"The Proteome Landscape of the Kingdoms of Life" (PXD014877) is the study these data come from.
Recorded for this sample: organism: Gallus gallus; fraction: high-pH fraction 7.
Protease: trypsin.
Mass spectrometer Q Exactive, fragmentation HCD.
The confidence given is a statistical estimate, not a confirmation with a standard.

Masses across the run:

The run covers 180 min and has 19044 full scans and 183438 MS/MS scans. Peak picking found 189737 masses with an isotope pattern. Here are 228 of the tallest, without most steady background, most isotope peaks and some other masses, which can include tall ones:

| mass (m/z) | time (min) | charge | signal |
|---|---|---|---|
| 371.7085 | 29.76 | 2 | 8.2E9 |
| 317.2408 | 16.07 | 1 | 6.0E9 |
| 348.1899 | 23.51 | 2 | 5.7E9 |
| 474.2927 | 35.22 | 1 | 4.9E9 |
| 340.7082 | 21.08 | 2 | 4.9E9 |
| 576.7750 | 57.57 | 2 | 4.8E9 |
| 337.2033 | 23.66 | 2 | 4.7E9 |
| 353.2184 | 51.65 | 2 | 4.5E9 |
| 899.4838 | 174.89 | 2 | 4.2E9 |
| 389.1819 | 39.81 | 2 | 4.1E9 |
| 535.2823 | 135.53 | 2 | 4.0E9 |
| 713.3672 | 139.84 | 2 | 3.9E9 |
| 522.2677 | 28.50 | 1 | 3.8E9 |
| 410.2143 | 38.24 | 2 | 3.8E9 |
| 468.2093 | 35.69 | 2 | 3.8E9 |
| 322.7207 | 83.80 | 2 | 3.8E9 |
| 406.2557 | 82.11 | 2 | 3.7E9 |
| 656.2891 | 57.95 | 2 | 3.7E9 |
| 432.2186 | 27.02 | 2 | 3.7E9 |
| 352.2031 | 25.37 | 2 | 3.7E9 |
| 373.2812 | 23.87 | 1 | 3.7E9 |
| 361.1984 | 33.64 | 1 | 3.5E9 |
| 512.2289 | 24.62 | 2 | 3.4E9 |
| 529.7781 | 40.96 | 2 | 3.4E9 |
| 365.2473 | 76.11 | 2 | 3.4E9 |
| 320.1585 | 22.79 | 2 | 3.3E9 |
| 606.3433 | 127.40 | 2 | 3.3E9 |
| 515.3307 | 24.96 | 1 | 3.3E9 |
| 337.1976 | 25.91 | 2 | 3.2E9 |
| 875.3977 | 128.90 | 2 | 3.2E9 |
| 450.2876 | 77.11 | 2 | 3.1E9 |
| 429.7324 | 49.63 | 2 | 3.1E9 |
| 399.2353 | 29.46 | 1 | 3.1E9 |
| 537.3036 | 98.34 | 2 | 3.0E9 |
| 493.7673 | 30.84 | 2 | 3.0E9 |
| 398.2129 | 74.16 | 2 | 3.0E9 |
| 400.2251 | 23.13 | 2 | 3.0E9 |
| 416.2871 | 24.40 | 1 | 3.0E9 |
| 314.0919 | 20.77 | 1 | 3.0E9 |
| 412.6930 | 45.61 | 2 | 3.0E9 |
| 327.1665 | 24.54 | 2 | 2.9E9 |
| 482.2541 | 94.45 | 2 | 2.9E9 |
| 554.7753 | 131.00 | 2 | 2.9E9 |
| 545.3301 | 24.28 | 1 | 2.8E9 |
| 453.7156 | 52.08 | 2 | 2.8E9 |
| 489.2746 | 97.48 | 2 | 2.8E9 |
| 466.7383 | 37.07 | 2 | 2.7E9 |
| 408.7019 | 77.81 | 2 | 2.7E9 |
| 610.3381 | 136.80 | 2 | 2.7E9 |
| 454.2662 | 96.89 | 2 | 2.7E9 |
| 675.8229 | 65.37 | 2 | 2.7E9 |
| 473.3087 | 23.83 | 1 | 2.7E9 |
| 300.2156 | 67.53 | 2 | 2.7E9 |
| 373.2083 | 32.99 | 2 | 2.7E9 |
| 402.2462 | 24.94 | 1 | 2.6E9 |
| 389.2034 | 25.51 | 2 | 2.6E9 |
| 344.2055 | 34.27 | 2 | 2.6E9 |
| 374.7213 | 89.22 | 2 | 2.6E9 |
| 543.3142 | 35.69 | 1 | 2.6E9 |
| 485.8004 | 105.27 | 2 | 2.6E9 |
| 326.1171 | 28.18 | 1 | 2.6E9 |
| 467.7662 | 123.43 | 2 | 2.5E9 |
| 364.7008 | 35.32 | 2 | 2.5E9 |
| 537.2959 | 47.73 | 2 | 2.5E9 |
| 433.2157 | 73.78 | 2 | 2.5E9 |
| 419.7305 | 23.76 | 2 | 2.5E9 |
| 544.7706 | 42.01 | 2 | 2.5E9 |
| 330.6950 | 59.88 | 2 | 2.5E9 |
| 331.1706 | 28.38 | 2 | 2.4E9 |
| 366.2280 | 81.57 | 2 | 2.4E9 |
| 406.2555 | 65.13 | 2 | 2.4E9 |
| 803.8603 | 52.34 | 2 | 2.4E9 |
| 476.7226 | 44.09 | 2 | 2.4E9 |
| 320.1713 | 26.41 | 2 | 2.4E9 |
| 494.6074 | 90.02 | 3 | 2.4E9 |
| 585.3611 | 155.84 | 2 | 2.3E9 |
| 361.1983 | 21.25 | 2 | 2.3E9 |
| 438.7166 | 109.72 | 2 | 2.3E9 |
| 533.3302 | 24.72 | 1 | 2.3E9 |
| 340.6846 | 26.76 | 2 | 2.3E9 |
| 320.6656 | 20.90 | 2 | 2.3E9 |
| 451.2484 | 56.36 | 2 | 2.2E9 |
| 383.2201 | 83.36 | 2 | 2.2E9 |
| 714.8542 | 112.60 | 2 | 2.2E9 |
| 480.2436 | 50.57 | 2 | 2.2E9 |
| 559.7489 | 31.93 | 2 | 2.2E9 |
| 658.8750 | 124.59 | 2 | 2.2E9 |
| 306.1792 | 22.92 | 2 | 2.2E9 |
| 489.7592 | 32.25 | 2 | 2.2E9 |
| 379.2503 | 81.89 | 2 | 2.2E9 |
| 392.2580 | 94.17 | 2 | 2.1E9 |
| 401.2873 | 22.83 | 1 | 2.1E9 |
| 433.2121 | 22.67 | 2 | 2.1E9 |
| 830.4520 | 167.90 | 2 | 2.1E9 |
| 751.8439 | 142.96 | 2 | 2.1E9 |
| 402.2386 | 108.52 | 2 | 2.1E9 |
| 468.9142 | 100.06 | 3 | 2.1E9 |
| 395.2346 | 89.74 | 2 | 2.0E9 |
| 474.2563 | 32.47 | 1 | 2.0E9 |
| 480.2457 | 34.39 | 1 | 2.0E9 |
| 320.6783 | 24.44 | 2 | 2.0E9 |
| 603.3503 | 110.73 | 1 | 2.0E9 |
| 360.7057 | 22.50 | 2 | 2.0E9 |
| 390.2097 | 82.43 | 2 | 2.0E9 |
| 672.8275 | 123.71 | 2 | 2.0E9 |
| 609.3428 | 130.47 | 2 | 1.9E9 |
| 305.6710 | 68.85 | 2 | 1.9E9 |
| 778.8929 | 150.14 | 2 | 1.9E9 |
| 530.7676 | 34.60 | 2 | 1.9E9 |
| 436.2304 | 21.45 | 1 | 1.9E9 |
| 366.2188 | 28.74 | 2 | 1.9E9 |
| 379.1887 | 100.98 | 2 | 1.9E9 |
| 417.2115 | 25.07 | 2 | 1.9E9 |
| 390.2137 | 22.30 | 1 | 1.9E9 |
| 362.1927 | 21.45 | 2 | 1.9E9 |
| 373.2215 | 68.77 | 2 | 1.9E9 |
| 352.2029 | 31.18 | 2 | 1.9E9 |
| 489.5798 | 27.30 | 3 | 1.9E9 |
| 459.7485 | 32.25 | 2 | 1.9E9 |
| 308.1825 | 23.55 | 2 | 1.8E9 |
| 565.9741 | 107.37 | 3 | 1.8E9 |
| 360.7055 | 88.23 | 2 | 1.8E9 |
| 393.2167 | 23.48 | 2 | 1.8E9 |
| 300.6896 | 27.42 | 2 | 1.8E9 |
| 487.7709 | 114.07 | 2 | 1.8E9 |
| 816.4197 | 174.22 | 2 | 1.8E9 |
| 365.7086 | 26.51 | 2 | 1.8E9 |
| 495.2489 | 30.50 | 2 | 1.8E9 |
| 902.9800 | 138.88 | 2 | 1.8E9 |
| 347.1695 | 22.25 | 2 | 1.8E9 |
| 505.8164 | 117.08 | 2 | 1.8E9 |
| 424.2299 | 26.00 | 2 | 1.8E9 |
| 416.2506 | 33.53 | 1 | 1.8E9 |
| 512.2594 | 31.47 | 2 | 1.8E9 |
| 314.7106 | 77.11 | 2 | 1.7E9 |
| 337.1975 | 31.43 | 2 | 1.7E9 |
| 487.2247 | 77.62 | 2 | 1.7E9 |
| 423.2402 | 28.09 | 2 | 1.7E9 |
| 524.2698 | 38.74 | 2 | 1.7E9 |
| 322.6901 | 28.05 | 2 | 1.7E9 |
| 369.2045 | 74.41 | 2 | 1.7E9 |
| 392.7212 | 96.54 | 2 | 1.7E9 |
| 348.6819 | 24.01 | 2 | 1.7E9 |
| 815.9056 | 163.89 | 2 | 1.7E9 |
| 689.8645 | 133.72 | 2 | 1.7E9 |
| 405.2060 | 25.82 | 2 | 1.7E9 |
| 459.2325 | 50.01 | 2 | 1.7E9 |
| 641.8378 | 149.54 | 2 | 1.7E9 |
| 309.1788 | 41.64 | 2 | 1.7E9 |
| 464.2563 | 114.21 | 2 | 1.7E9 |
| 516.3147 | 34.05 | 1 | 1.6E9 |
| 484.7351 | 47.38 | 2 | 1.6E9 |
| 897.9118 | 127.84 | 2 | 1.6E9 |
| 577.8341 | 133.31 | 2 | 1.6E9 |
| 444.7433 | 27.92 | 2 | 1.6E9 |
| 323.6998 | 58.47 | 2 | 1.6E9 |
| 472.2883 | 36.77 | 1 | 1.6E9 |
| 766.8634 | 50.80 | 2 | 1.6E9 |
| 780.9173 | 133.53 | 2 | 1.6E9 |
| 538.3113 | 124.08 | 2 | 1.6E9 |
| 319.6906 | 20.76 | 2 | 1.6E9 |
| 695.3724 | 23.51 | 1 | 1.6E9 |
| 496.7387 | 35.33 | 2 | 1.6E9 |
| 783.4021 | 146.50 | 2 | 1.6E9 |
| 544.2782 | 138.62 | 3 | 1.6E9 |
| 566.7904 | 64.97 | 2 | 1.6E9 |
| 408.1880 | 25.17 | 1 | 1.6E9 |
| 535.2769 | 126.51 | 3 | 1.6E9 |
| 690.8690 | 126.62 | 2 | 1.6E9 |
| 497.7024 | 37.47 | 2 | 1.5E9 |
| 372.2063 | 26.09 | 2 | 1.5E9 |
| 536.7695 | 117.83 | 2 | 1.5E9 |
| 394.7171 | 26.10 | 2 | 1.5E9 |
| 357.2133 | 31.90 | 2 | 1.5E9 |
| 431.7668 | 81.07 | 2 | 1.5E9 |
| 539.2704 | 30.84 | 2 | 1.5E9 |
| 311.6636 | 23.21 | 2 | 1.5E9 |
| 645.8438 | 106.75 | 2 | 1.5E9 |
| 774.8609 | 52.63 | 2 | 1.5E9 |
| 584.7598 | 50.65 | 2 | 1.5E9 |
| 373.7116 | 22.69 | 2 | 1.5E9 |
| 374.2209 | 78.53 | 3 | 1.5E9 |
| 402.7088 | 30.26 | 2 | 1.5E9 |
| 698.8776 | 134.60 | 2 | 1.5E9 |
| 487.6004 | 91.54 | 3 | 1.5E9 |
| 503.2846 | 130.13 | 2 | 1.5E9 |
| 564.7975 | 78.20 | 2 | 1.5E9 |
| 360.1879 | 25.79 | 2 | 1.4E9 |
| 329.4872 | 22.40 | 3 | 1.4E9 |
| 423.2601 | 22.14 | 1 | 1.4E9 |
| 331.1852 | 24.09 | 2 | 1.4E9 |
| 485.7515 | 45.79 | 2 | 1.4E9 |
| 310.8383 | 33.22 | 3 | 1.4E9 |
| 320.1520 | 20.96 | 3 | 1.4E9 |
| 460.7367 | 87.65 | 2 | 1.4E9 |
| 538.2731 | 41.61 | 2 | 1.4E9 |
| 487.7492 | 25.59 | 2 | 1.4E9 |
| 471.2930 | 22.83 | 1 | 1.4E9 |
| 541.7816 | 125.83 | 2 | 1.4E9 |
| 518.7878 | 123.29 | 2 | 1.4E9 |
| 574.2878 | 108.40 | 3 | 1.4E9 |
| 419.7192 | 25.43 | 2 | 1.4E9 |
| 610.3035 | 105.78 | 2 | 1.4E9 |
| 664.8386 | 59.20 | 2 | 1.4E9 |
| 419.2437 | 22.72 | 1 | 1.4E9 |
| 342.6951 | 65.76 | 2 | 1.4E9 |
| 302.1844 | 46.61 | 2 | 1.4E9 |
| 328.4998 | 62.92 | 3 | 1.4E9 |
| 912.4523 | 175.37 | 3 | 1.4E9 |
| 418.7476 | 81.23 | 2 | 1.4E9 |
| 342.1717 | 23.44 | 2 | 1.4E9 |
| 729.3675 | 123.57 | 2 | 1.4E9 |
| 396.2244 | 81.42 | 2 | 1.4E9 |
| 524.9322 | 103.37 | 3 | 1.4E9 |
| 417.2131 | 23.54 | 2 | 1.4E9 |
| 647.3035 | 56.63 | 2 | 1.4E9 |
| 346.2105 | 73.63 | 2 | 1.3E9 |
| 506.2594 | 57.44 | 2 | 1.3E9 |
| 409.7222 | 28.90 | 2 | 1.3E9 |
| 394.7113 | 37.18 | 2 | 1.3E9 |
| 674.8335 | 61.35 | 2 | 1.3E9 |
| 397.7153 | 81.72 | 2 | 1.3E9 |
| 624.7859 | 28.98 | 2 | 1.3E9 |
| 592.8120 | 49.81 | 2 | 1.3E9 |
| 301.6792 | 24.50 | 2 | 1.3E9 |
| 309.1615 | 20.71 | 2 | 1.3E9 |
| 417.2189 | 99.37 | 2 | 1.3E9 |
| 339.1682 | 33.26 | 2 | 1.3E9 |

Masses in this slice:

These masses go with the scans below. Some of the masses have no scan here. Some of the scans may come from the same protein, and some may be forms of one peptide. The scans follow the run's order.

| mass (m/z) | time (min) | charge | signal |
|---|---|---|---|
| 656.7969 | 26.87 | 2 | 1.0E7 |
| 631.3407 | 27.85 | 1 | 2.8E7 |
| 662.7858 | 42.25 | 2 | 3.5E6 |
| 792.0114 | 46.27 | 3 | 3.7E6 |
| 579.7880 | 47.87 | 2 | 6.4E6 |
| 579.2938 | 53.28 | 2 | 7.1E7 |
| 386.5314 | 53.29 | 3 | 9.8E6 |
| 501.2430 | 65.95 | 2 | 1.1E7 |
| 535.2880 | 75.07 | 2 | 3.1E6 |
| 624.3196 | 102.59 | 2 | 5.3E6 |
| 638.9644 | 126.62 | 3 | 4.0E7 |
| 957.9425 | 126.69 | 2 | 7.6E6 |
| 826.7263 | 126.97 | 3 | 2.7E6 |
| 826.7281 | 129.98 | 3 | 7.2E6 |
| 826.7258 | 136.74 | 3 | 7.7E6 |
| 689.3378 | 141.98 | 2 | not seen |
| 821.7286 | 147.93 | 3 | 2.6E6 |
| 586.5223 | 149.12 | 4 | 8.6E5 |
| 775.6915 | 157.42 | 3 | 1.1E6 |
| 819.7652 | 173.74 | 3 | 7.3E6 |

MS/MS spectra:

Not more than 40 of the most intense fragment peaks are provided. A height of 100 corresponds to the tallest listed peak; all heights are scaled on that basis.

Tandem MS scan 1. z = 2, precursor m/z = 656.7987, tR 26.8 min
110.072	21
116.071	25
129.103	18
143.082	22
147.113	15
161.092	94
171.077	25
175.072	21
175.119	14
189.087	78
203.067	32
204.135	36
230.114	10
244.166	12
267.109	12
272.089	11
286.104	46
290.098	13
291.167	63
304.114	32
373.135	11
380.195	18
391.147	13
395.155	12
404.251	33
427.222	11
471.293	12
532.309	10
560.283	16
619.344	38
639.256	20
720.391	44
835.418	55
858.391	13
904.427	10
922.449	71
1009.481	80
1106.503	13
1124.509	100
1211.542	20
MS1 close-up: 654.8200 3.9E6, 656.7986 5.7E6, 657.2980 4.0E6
Peak assignments:
129.103  y(1)-H2O
147.113  y(1)
161.092  a(2)
171.077  b(2)-H2O
175.072  int(SS)
189.087  b(2)
203.067  int(SD)
204.135  y(2)
272.089  int(SDS-H2O)
286.104  b(3)-H2O
290.098  int(SDS)
291.167  y(3)
304.114  b(3)
373.135  b(4)-H2O
391.147  b(4)
404.251  y(4)
532.309  y(5)
619.344  y(6)
720.391  y(7)
835.418  y(8)
922.449  y(9)
1009.481  y(10)
1106.503  y(11)-H2O
1124.509  y(11)
1211.542  y(12)
Ranking:
1) TSDSSDTSQLSGK - 0.99

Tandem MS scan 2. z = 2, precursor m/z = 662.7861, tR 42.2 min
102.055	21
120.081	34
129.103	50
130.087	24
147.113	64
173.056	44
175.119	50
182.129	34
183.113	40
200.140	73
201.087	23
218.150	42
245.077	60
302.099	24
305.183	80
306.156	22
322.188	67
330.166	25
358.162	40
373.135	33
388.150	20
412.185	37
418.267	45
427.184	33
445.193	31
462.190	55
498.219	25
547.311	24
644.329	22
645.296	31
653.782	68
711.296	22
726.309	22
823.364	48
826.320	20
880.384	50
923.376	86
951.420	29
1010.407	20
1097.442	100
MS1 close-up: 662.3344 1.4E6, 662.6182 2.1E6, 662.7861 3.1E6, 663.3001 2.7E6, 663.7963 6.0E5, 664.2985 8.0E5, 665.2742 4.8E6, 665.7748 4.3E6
Peak assignments:
102.055  immonium E
175.119  y(1)
200.140  a(2)
462.190  y(7)^2
653.782  precursor-H2O^2
711.296  y(5)
826.320  y(6)
923.376  y(7)
1010.407  y(8)
1097.442  y(9)
Ranking:
1) QVSSPDEYEDR - 0.99

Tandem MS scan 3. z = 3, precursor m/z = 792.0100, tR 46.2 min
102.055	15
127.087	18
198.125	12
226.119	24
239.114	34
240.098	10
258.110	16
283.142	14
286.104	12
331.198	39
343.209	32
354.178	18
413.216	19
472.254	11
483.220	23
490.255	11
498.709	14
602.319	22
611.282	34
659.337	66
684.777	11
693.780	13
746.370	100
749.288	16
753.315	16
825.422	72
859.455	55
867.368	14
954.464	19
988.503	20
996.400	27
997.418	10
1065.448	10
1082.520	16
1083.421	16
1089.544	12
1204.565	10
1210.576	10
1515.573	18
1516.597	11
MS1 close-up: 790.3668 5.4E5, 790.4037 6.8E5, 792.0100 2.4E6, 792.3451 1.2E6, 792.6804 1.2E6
Peak assignments:
102.055  immonium E
239.114  b(2)
331.198  y(3)
498.709  b(9)^2
602.319  y(6)
659.337  y(7)
684.777  b(13)-H2O^2
693.780  b(13)^2
746.370  y(8)
749.288  b(14)-H2O^2
753.315  b(7)
859.455  y(9)
867.368  b(8)
988.503  y(10)
996.400  b(9)
1083.421  b(10)
1089.544  y(11)
1204.565  y(12)
1515.573  b(14)
Ranking:
1) HTPNTSDNESSDTEISGPSSPSK - 0.90

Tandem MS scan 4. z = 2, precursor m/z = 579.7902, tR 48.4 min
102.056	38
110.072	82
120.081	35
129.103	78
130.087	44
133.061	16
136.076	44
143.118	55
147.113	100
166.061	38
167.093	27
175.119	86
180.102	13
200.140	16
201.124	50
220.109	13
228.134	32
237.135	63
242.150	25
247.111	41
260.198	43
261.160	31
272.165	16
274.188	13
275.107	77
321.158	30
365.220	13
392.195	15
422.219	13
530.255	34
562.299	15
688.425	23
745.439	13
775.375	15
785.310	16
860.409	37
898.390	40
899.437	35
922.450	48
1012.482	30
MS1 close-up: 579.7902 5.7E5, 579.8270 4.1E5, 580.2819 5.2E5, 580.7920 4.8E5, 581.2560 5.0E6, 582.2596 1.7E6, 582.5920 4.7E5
Peak assignments:
102.056  immonium E
129.103  y(1)-H2O
130.087  y(1)-NH3
147.113  y(1)
260.198  y(2)
785.310  b(7)
898.390  b(8)
Ranking:
1) RDPEDDGILK via the M+1 peak - 0.55

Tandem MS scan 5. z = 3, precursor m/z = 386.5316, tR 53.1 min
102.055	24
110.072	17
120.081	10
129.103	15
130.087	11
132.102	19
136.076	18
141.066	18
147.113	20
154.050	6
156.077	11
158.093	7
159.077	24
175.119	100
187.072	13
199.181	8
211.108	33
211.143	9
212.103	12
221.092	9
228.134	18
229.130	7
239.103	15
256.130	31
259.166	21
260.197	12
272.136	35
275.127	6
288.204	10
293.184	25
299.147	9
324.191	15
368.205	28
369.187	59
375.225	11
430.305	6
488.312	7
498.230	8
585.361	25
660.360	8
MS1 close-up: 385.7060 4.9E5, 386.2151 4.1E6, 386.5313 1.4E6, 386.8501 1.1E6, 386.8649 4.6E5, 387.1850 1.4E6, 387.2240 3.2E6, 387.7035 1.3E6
Peak assignments:
102.055  immonium E
129.103  y(1)-H2O
130.087  y(1)-NH3
147.113  y(1)
260.197  y(2)
272.136  b(2)
369.187  b(3)
430.305  y(4)
498.230  b(4)
660.360  y(6)
Ranking:
1) RDPEDDGILK - 0.99

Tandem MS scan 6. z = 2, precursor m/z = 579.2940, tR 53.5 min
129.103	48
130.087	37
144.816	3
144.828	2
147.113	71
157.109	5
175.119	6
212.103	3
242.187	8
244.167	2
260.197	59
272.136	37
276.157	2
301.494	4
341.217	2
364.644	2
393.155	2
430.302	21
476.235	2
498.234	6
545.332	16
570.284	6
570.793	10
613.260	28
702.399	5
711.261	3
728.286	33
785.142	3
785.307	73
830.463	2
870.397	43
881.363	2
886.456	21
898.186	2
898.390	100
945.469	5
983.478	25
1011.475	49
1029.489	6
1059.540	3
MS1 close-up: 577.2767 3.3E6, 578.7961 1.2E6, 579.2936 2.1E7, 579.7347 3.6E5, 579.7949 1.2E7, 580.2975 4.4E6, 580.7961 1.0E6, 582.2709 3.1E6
The same neutral mass as scan 5, at another charge and at about the same time. Recurring here: that scan's b(2), b(4), y(1), y(2) and y(4).
Peak assignments:
129.103  y(1)-H2O
130.087  y(1)-NH3
147.113  y(1)
242.187  y(2)-H2O
260.197  y(2)
272.136  b(2)
364.644  b(6)^2
393.155  b(7)^2
430.302  y(4)
498.234  b(4)
545.332  y(5)
570.284  precursor-H2O^2
613.260  b(5)
711.261  b(6)-NH3
728.286  b(6)
785.307  b(7)
870.397  a(8)
881.363  b(8)-NH3
886.456  y(8)
898.390  b(8)
983.478  y(9)-H2O
1011.475  b(9)
Ranking:
1) RDPEDDGILK - 0.99

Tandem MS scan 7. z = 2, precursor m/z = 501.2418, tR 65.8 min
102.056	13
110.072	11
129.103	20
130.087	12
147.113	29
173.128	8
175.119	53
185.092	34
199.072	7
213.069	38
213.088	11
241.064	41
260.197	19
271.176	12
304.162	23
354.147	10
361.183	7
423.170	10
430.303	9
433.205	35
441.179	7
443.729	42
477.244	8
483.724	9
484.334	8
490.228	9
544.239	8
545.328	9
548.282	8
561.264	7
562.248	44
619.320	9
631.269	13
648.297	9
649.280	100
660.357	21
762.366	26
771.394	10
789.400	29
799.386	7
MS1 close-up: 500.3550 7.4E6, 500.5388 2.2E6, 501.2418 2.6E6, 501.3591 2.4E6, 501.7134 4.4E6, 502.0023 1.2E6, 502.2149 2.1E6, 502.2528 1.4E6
Relative to scan 5, this peptide measures about 156.10 Da lighter. Shared peaks include scan 5's y(1), y(2), y(4) and y(6). Moved by the same mass: that scan's b(3) to 213.088 (b(2) here).
Peak assignments:
102.056  immonium E
129.103  y(1)-H2O
130.087  y(1)-NH3
147.113  y(1)
185.092  a(2)
213.088  b(2)
260.197  y(2)
430.303  y(4)
443.729  y(8)^2
545.328  y(5)
660.357  y(6)
771.394  y(7)-H2O
789.400  y(7)
Ranking:
1) DPEDDGILK - 0.99

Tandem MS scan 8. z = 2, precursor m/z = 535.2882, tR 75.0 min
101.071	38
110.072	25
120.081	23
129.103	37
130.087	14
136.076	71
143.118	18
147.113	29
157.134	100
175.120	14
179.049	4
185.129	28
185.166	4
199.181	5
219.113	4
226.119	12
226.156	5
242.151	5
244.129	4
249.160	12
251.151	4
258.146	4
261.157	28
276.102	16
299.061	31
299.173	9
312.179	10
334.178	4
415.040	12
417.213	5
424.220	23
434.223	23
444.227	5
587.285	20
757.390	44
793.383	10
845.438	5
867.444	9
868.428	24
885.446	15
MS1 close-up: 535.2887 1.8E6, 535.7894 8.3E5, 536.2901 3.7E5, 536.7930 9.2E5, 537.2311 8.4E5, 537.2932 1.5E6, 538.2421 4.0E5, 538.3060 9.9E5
Peak assignments:
101.071  immonium Q
129.103  y(1)-H2O
130.087  y(1)-NH3
136.076  immonium Y
147.113  y(1)
157.134  a(2)
185.129  b(2)
242.151  int(LQ)
244.129  y(2)-NH3
261.157  y(2)
299.173  int(LQG)
334.178  int(GLY)
424.220  y(3)
587.285  y(4)
757.390  y(6)
868.428  y(7)-NH3
885.446  y(7)
Ranking:
1) ALQGLYYNK - 0.99

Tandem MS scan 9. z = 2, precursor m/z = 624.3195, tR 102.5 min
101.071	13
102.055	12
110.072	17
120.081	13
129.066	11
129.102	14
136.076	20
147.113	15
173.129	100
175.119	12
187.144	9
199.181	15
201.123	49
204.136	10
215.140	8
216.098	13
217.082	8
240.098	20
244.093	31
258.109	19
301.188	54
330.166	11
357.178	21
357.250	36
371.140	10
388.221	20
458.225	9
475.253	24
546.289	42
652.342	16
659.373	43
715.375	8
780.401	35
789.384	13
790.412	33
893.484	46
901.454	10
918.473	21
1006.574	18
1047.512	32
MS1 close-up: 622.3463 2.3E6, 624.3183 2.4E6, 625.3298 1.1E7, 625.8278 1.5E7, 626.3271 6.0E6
Peak assignments:
101.071  immonium Q
102.055  immonium E
129.102  y(1)-H2O
147.113  y(1)
173.129  a(2)
201.123  b(2)
204.136  y(2)
240.098  int(EQ-H2O)
258.109  int(EQ)
301.188  y(3)
330.166  b(3)
388.221  y(4)
458.225  b(4)
475.253  y(5)
546.289  y(6)
659.373  y(7)
790.412  y(8)
901.454  y(9)-NH3
918.473  y(9)
1047.512  y(10)
Ranking:
1) SLEQMLASSPGK - 0.99

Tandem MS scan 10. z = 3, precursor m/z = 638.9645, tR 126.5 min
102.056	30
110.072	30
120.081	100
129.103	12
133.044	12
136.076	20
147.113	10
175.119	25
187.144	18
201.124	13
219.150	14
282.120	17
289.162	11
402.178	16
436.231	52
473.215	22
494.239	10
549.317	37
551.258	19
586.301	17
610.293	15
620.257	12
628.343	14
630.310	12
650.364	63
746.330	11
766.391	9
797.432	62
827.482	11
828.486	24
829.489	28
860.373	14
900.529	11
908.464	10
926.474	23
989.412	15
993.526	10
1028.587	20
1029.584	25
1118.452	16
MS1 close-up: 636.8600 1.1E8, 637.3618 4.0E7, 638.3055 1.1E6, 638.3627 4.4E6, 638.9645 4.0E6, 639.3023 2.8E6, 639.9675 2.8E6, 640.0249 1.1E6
Peak assignments:
102.056  immonium E
110.072  immonium H
120.081  immonium F
133.044  immonium C(cam)
136.076  immonium Y
175.119  y(1)
289.162  y(2)
402.178  b(3)
436.231  y(3)
473.215  b(4)
549.317  y(4)
586.301  b(5)
650.364  y(5)
746.330  b(6)
797.432  y(6)
860.373  b(7)
908.464  y(7)-H2O
926.474  y(7)
989.412  b(8)
1118.452  b(9)
Ranking:
1) TYHALC(cam)NEEFTIFNR - 0.99

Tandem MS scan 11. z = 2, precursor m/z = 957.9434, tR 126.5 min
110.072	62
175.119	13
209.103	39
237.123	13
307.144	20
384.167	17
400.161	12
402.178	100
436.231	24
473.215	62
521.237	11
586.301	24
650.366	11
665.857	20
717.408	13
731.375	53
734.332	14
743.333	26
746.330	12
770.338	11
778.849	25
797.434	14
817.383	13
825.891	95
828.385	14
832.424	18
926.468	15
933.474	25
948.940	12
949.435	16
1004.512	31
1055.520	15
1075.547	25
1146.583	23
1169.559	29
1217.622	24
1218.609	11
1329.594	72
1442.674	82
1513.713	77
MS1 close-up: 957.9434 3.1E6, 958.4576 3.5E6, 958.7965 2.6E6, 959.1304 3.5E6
Same neutral mass as scan 10, in a different charge state and at about the same time. Shared peaks include scan 10's b(4), b(5), b(6), y(1), y(3), y(5), y(6) and y(7).
Peak assignments:
110.072  immonium H
175.119  y(1)
209.103  int(HA)
237.123  a(2)
384.167  b(3)-H2O
402.178  b(3)
436.231  y(3)
473.215  b(4)
586.301  b(5)
650.366  y(5)
746.330  b(6)
797.434  y(6)
817.383  y(13)-NH3^2
825.891  y(13)^2
926.468  y(7)
948.940  precursor-H2O^2
949.435  precursor-NH3^2
1055.520  y(8)
1169.559  y(9)
1329.594  y(10)
1442.674  y(11)
1513.713  y(12)
Ranking:
1) TYHALC(cam)NEEFTIFNR - 0.99

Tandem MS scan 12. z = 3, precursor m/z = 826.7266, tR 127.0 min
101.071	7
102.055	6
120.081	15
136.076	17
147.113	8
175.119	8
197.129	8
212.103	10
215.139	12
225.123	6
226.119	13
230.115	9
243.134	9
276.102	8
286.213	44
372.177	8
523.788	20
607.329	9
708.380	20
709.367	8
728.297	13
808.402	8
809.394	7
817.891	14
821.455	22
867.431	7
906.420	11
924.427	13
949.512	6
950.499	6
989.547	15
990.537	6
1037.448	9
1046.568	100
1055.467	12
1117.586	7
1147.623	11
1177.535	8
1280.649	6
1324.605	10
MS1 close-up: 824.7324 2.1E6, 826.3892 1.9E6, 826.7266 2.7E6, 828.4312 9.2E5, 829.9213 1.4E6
Peak assignments:
101.071  immonium Q
102.055  a(1)
175.119  y(1)
197.129  int(PV)
215.139  int(LT)
226.119  int(PQ)
230.115  a(2)
276.102  int(M(ox)Q)
523.788  y(9)^2
607.329  y(5)
708.380  y(6)
728.297  b(6)
821.455  y(7)
906.420  b(8)-H2O
924.427  b(8)
949.512  y(8)
1037.448  b(9)-H2O
1046.568  y(9)
1055.467  b(9)
1147.623  y(10)
Ranking:
1) EQTMHTPVMM(ox)QTPQLTSTIMR via the M+1 peak - 0.98

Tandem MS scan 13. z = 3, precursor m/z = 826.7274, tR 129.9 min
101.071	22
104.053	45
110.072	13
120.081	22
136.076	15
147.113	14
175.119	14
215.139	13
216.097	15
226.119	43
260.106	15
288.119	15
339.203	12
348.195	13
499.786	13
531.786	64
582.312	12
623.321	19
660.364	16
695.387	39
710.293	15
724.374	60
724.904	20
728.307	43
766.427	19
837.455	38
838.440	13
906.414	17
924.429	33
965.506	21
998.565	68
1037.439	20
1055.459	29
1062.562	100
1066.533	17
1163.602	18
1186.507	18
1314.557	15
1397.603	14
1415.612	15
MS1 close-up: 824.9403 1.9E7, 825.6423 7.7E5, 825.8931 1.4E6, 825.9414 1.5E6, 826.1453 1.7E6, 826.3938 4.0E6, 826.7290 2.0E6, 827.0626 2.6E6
Peak assignments:
101.071  immonium Q
104.053  immonium M
110.072  immonium H
175.119  y(1)
215.139  int(LT)
226.119  int(PQ)
260.106  int(MQ)
339.203  int(PQL)
499.786  y(9)-CH4SO^2
531.786  y(9)^2
582.312  y(10)^2
623.321  y(5)
660.364  y(6)-CH4SO
710.293  b(6)-H2O
724.374  y(6)
728.307  b(6)
837.455  y(7)
906.414  b(8)-H2O
924.429  b(8)
965.506  y(8)
998.565  y(9)-CH4SO
1037.439  b(9)-H2O
1055.459  b(9)
1062.562  y(9)
1163.602  y(10)
1186.507  b(10)
1314.557  b(11)
1397.603  b(12)-H2O
1415.612  b(12)
Ranking:
1) EQTMHTPVMMQTPQLTSTIM(ox)R via the M+1 peak - 0.99

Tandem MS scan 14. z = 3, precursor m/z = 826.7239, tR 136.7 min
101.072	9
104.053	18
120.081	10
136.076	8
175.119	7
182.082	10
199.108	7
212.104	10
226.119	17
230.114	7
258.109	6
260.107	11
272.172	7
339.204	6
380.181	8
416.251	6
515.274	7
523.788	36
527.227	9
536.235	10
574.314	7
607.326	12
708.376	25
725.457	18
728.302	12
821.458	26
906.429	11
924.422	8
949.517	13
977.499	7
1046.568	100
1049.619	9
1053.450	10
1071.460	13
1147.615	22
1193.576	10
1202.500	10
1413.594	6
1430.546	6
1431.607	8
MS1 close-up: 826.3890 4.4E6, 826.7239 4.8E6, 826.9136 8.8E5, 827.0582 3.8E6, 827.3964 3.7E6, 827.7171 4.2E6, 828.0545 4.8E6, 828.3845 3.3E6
Peak assignments:
101.072  immonium Q
104.053  immonium M
175.119  y(1)
199.108  int(TP)
226.119  int(PQ)
230.114  a(2)
258.109  b(2)
260.107  int(MQ)
339.204  int(PQL)
515.274  y(9)-NH3^2
523.788  y(9)^2
527.227  b(9)-H2O^2
536.235  b(9)^2
574.314  y(10)^2
607.326  y(5)
708.376  y(6)
728.302  b(6)
821.458  y(7)
924.422  b(8)
949.517  y(8)
1046.568  y(9)
1053.450  b(9)-H2O
1071.460  b(9)
1147.615  y(10)
1202.500  b(10)
1413.594  b(12)-H2O
1431.607  b(12)
Ranking:
1) EQTMHTPVM(ox)MQTPQLTSTIMR via the M+1 peak - 0.98

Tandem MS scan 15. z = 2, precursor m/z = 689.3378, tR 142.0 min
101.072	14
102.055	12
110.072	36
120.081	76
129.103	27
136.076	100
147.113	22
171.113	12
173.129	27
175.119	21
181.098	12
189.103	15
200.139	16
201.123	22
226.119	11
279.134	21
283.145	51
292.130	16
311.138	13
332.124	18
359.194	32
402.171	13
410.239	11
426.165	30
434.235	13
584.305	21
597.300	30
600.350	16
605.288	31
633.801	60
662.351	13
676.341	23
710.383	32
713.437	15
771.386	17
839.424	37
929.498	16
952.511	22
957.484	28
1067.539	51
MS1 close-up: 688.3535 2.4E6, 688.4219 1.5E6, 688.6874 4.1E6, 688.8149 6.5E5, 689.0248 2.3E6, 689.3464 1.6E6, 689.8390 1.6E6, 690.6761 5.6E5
Peak assignments:
102.055  immonium E
120.081  immonium F
136.076  immonium Y
175.119  y(1)
283.145  a(2)
311.138  b(2)
426.165  b(3)
434.235  y(4)
597.300  y(5)
710.383  y(6)
839.424  y(7)
952.511  y(8)
1067.539  y(9)
Ranking:
1) YFDLEIYTTGR - 0.99

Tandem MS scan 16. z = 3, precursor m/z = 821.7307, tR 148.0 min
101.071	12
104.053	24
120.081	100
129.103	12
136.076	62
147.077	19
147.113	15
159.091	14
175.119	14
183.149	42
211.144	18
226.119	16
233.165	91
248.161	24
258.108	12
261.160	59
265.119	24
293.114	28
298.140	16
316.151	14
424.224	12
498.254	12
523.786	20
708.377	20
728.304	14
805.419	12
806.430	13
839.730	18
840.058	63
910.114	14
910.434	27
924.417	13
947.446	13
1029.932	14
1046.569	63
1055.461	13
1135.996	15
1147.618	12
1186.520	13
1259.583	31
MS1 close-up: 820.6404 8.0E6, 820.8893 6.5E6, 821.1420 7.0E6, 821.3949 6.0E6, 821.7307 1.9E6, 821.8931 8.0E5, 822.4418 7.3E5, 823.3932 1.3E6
Peak assignments:
101.071  immonium Q
104.053  immonium M
175.119  y(1)
258.108  b(2)
523.786  y(9)^2
708.377  y(6)
728.304  b(6)
924.417  b(8)
1046.569  y(9)
1055.461  b(9)
1147.618  y(10)
1186.520  b(10)
Ranking:
1) EQTMHTPVMMQTPQLTSTIMR via the M+2 peak - 0.90

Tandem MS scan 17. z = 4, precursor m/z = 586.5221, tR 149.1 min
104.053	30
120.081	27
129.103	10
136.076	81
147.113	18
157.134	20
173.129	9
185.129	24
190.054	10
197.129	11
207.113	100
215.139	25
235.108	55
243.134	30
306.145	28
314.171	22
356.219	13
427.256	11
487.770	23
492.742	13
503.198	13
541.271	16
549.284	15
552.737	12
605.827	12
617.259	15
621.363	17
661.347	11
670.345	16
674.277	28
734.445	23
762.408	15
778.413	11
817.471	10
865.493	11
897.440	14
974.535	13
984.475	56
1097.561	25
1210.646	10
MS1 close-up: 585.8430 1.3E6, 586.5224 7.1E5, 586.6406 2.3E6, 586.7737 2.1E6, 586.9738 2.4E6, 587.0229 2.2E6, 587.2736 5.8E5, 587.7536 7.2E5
Peak assignments:
104.053  immonium M
120.081  immonium F
129.103  y(1)-H2O
147.113  y(1)
173.129  y(3)^2
503.198  b(9)^2
552.737  b(10)^2
617.259  b(11)^2
621.363  y(5)
674.277  b(12)^2
734.445  y(6)
865.493  y(7)
Ranking:
1) MN(deam)GHHQQNGVENMMLFEVVK - 0.45
2) MNGHHQQN(deam)GVENMMLFEVVK - 0.35

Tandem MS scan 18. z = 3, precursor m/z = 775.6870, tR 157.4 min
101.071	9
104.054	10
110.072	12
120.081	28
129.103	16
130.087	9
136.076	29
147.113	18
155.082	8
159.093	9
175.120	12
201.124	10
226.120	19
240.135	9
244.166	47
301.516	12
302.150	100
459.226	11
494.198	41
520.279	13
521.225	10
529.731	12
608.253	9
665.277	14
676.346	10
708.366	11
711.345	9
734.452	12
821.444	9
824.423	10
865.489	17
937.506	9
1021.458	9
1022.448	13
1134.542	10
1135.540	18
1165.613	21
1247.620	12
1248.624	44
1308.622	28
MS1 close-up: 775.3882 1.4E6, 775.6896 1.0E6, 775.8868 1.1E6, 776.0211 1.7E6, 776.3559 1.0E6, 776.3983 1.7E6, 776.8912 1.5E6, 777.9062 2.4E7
Peak assignments:
101.071  immonium Q
104.054  immonium M
110.072  immonium H
120.081  immonium F
129.103  y(1)-H2O
130.087  y(1)-NH3
147.113  y(1)
494.198  b(9)^2
608.253  b(11)^2
665.277  b(12)^2
734.452  y(6)
865.489  y(7)
Ranking:
1) MN(-nh3)GHHQQNGVENMMLFEVVK - 0.10
2) MNGHHQQN(-nh3)GVENMMLFEVVK - 0.10
3) MNGHHQ(-nh3)QNGVENMMLFEVVK - 0.05
4) MNGHHQQ(-nh3)NGVENMMLFEVVK - 0.05

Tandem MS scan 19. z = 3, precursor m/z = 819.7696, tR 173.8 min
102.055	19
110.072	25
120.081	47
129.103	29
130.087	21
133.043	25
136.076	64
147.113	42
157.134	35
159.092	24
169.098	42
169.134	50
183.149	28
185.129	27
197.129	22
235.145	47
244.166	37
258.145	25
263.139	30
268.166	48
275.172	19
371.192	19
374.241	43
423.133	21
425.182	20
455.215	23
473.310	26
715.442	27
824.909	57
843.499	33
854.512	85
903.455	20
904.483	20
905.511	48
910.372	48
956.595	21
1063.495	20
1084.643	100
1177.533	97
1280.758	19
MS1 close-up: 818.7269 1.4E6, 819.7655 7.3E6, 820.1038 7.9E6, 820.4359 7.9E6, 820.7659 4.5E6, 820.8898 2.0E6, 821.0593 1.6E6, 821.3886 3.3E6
Peak assignments:
102.055  immonium E
129.103  y(1)-H2O
130.087  y(1)-NH3
133.043  immonium C(cam)
147.113  y(1)
157.134  int(AL-CO)
169.098  b(2)
169.134  int(PV-CO)
185.129  int(AL)
197.129  int(PV)
258.145  y(2)-NH3
268.166  b(3)
275.172  y(2)
371.192  int(LQE)
374.241  y(3)
473.310  y(4)
715.442  y(6)
843.499  y(7)
903.455  b(9)
1063.495  b(10)
1084.643  y(10)
1177.533  b(11)
1280.758  y(12)
Ranking:
1) APVPPPQSEC(cam)NPVGALQELVVQK - 0.90

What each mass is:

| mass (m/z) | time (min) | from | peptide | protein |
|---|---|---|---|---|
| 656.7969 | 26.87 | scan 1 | TSDSSDTSQLSGK | PDZD8 |
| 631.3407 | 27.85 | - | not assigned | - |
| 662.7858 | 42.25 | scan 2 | QVSSPDEYEDR | PDZD8 |
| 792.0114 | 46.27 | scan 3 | HTPNTSDNESSDTEISGPSSPSK | PDZD8 |
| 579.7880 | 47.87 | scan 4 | RDPEDDGILK via the M+1 peak (uncertain) | STAG2, if the peptide is right |
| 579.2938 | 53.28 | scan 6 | RDPEDDGILK | STAG2 |
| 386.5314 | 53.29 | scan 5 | RDPEDDGILK | STAG2 |
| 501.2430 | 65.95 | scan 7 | DPEDDGILK | STAG2 |
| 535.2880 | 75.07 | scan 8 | ALQGLYYNK | STAG2 |
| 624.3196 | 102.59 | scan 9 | SLEQMLASSPGK | TARBP2 |
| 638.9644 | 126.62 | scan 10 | TYHALC(cam)NEEFTIFNR | STAG2 |
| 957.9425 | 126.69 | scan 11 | TYHALC(cam)NEEFTIFNR | STAG2 |
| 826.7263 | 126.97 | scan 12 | EQTMHTPVMM(ox)QTPQLTSTIMR via the M+1 peak | STAG2 |
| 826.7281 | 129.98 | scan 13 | EQTMHTPVMMQTPQLTSTIM(ox)R via the M+1 peak | STAG2 |
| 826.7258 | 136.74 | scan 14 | EQTMHTPVM(ox)MQTPQLTSTIMR via the M+1 peak | STAG2 |
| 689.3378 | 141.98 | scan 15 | YFDLEIYTTGR | STAG2 |
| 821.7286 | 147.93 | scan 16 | EQTMHTPVMMQTPQLTSTIMR via the M+2 peak | STAG2 |
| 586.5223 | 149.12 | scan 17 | MN(deam)GHHQQNGVENMMLFEVVK (only a guess) | STAG2, if the peptide is right |
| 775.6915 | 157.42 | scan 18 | MN(-nh3)GHHQQNGVENMMLFEVVK (only a guess) | STAG2, if the peptide is right |
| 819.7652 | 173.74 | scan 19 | APVPPPQSEC(cam)NPVGALQELVVQK | TARBP2 |

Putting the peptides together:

- Scans 1, 2 and 3: 3 peptides of PDZ domain containing 8 (PDZD8, A0A8V0ZPH0). These scans cover residues 307-317, 569-581 and 973-995 of its 1160 residues.
- Scans 5, 6, 7, 8, 10, 11, 12, 13, 14, 15 and 16: 6 peptides of Cohesin subunit SA (STAG2, A0A8V0YJI9). These scans cover residues 347-355, 437-446, 591-601, 632-646 and 1098-1118 of its 1260 residues. Scans 4, 17 and 18 may belong here too.
- Scans 9 and 19: 2 peptides of RISC-loading complex subunit TARBP2 (TARBP2, A0A8V1A0R4). These scans cover residues 22-33 and 150-172 of its 363 residues.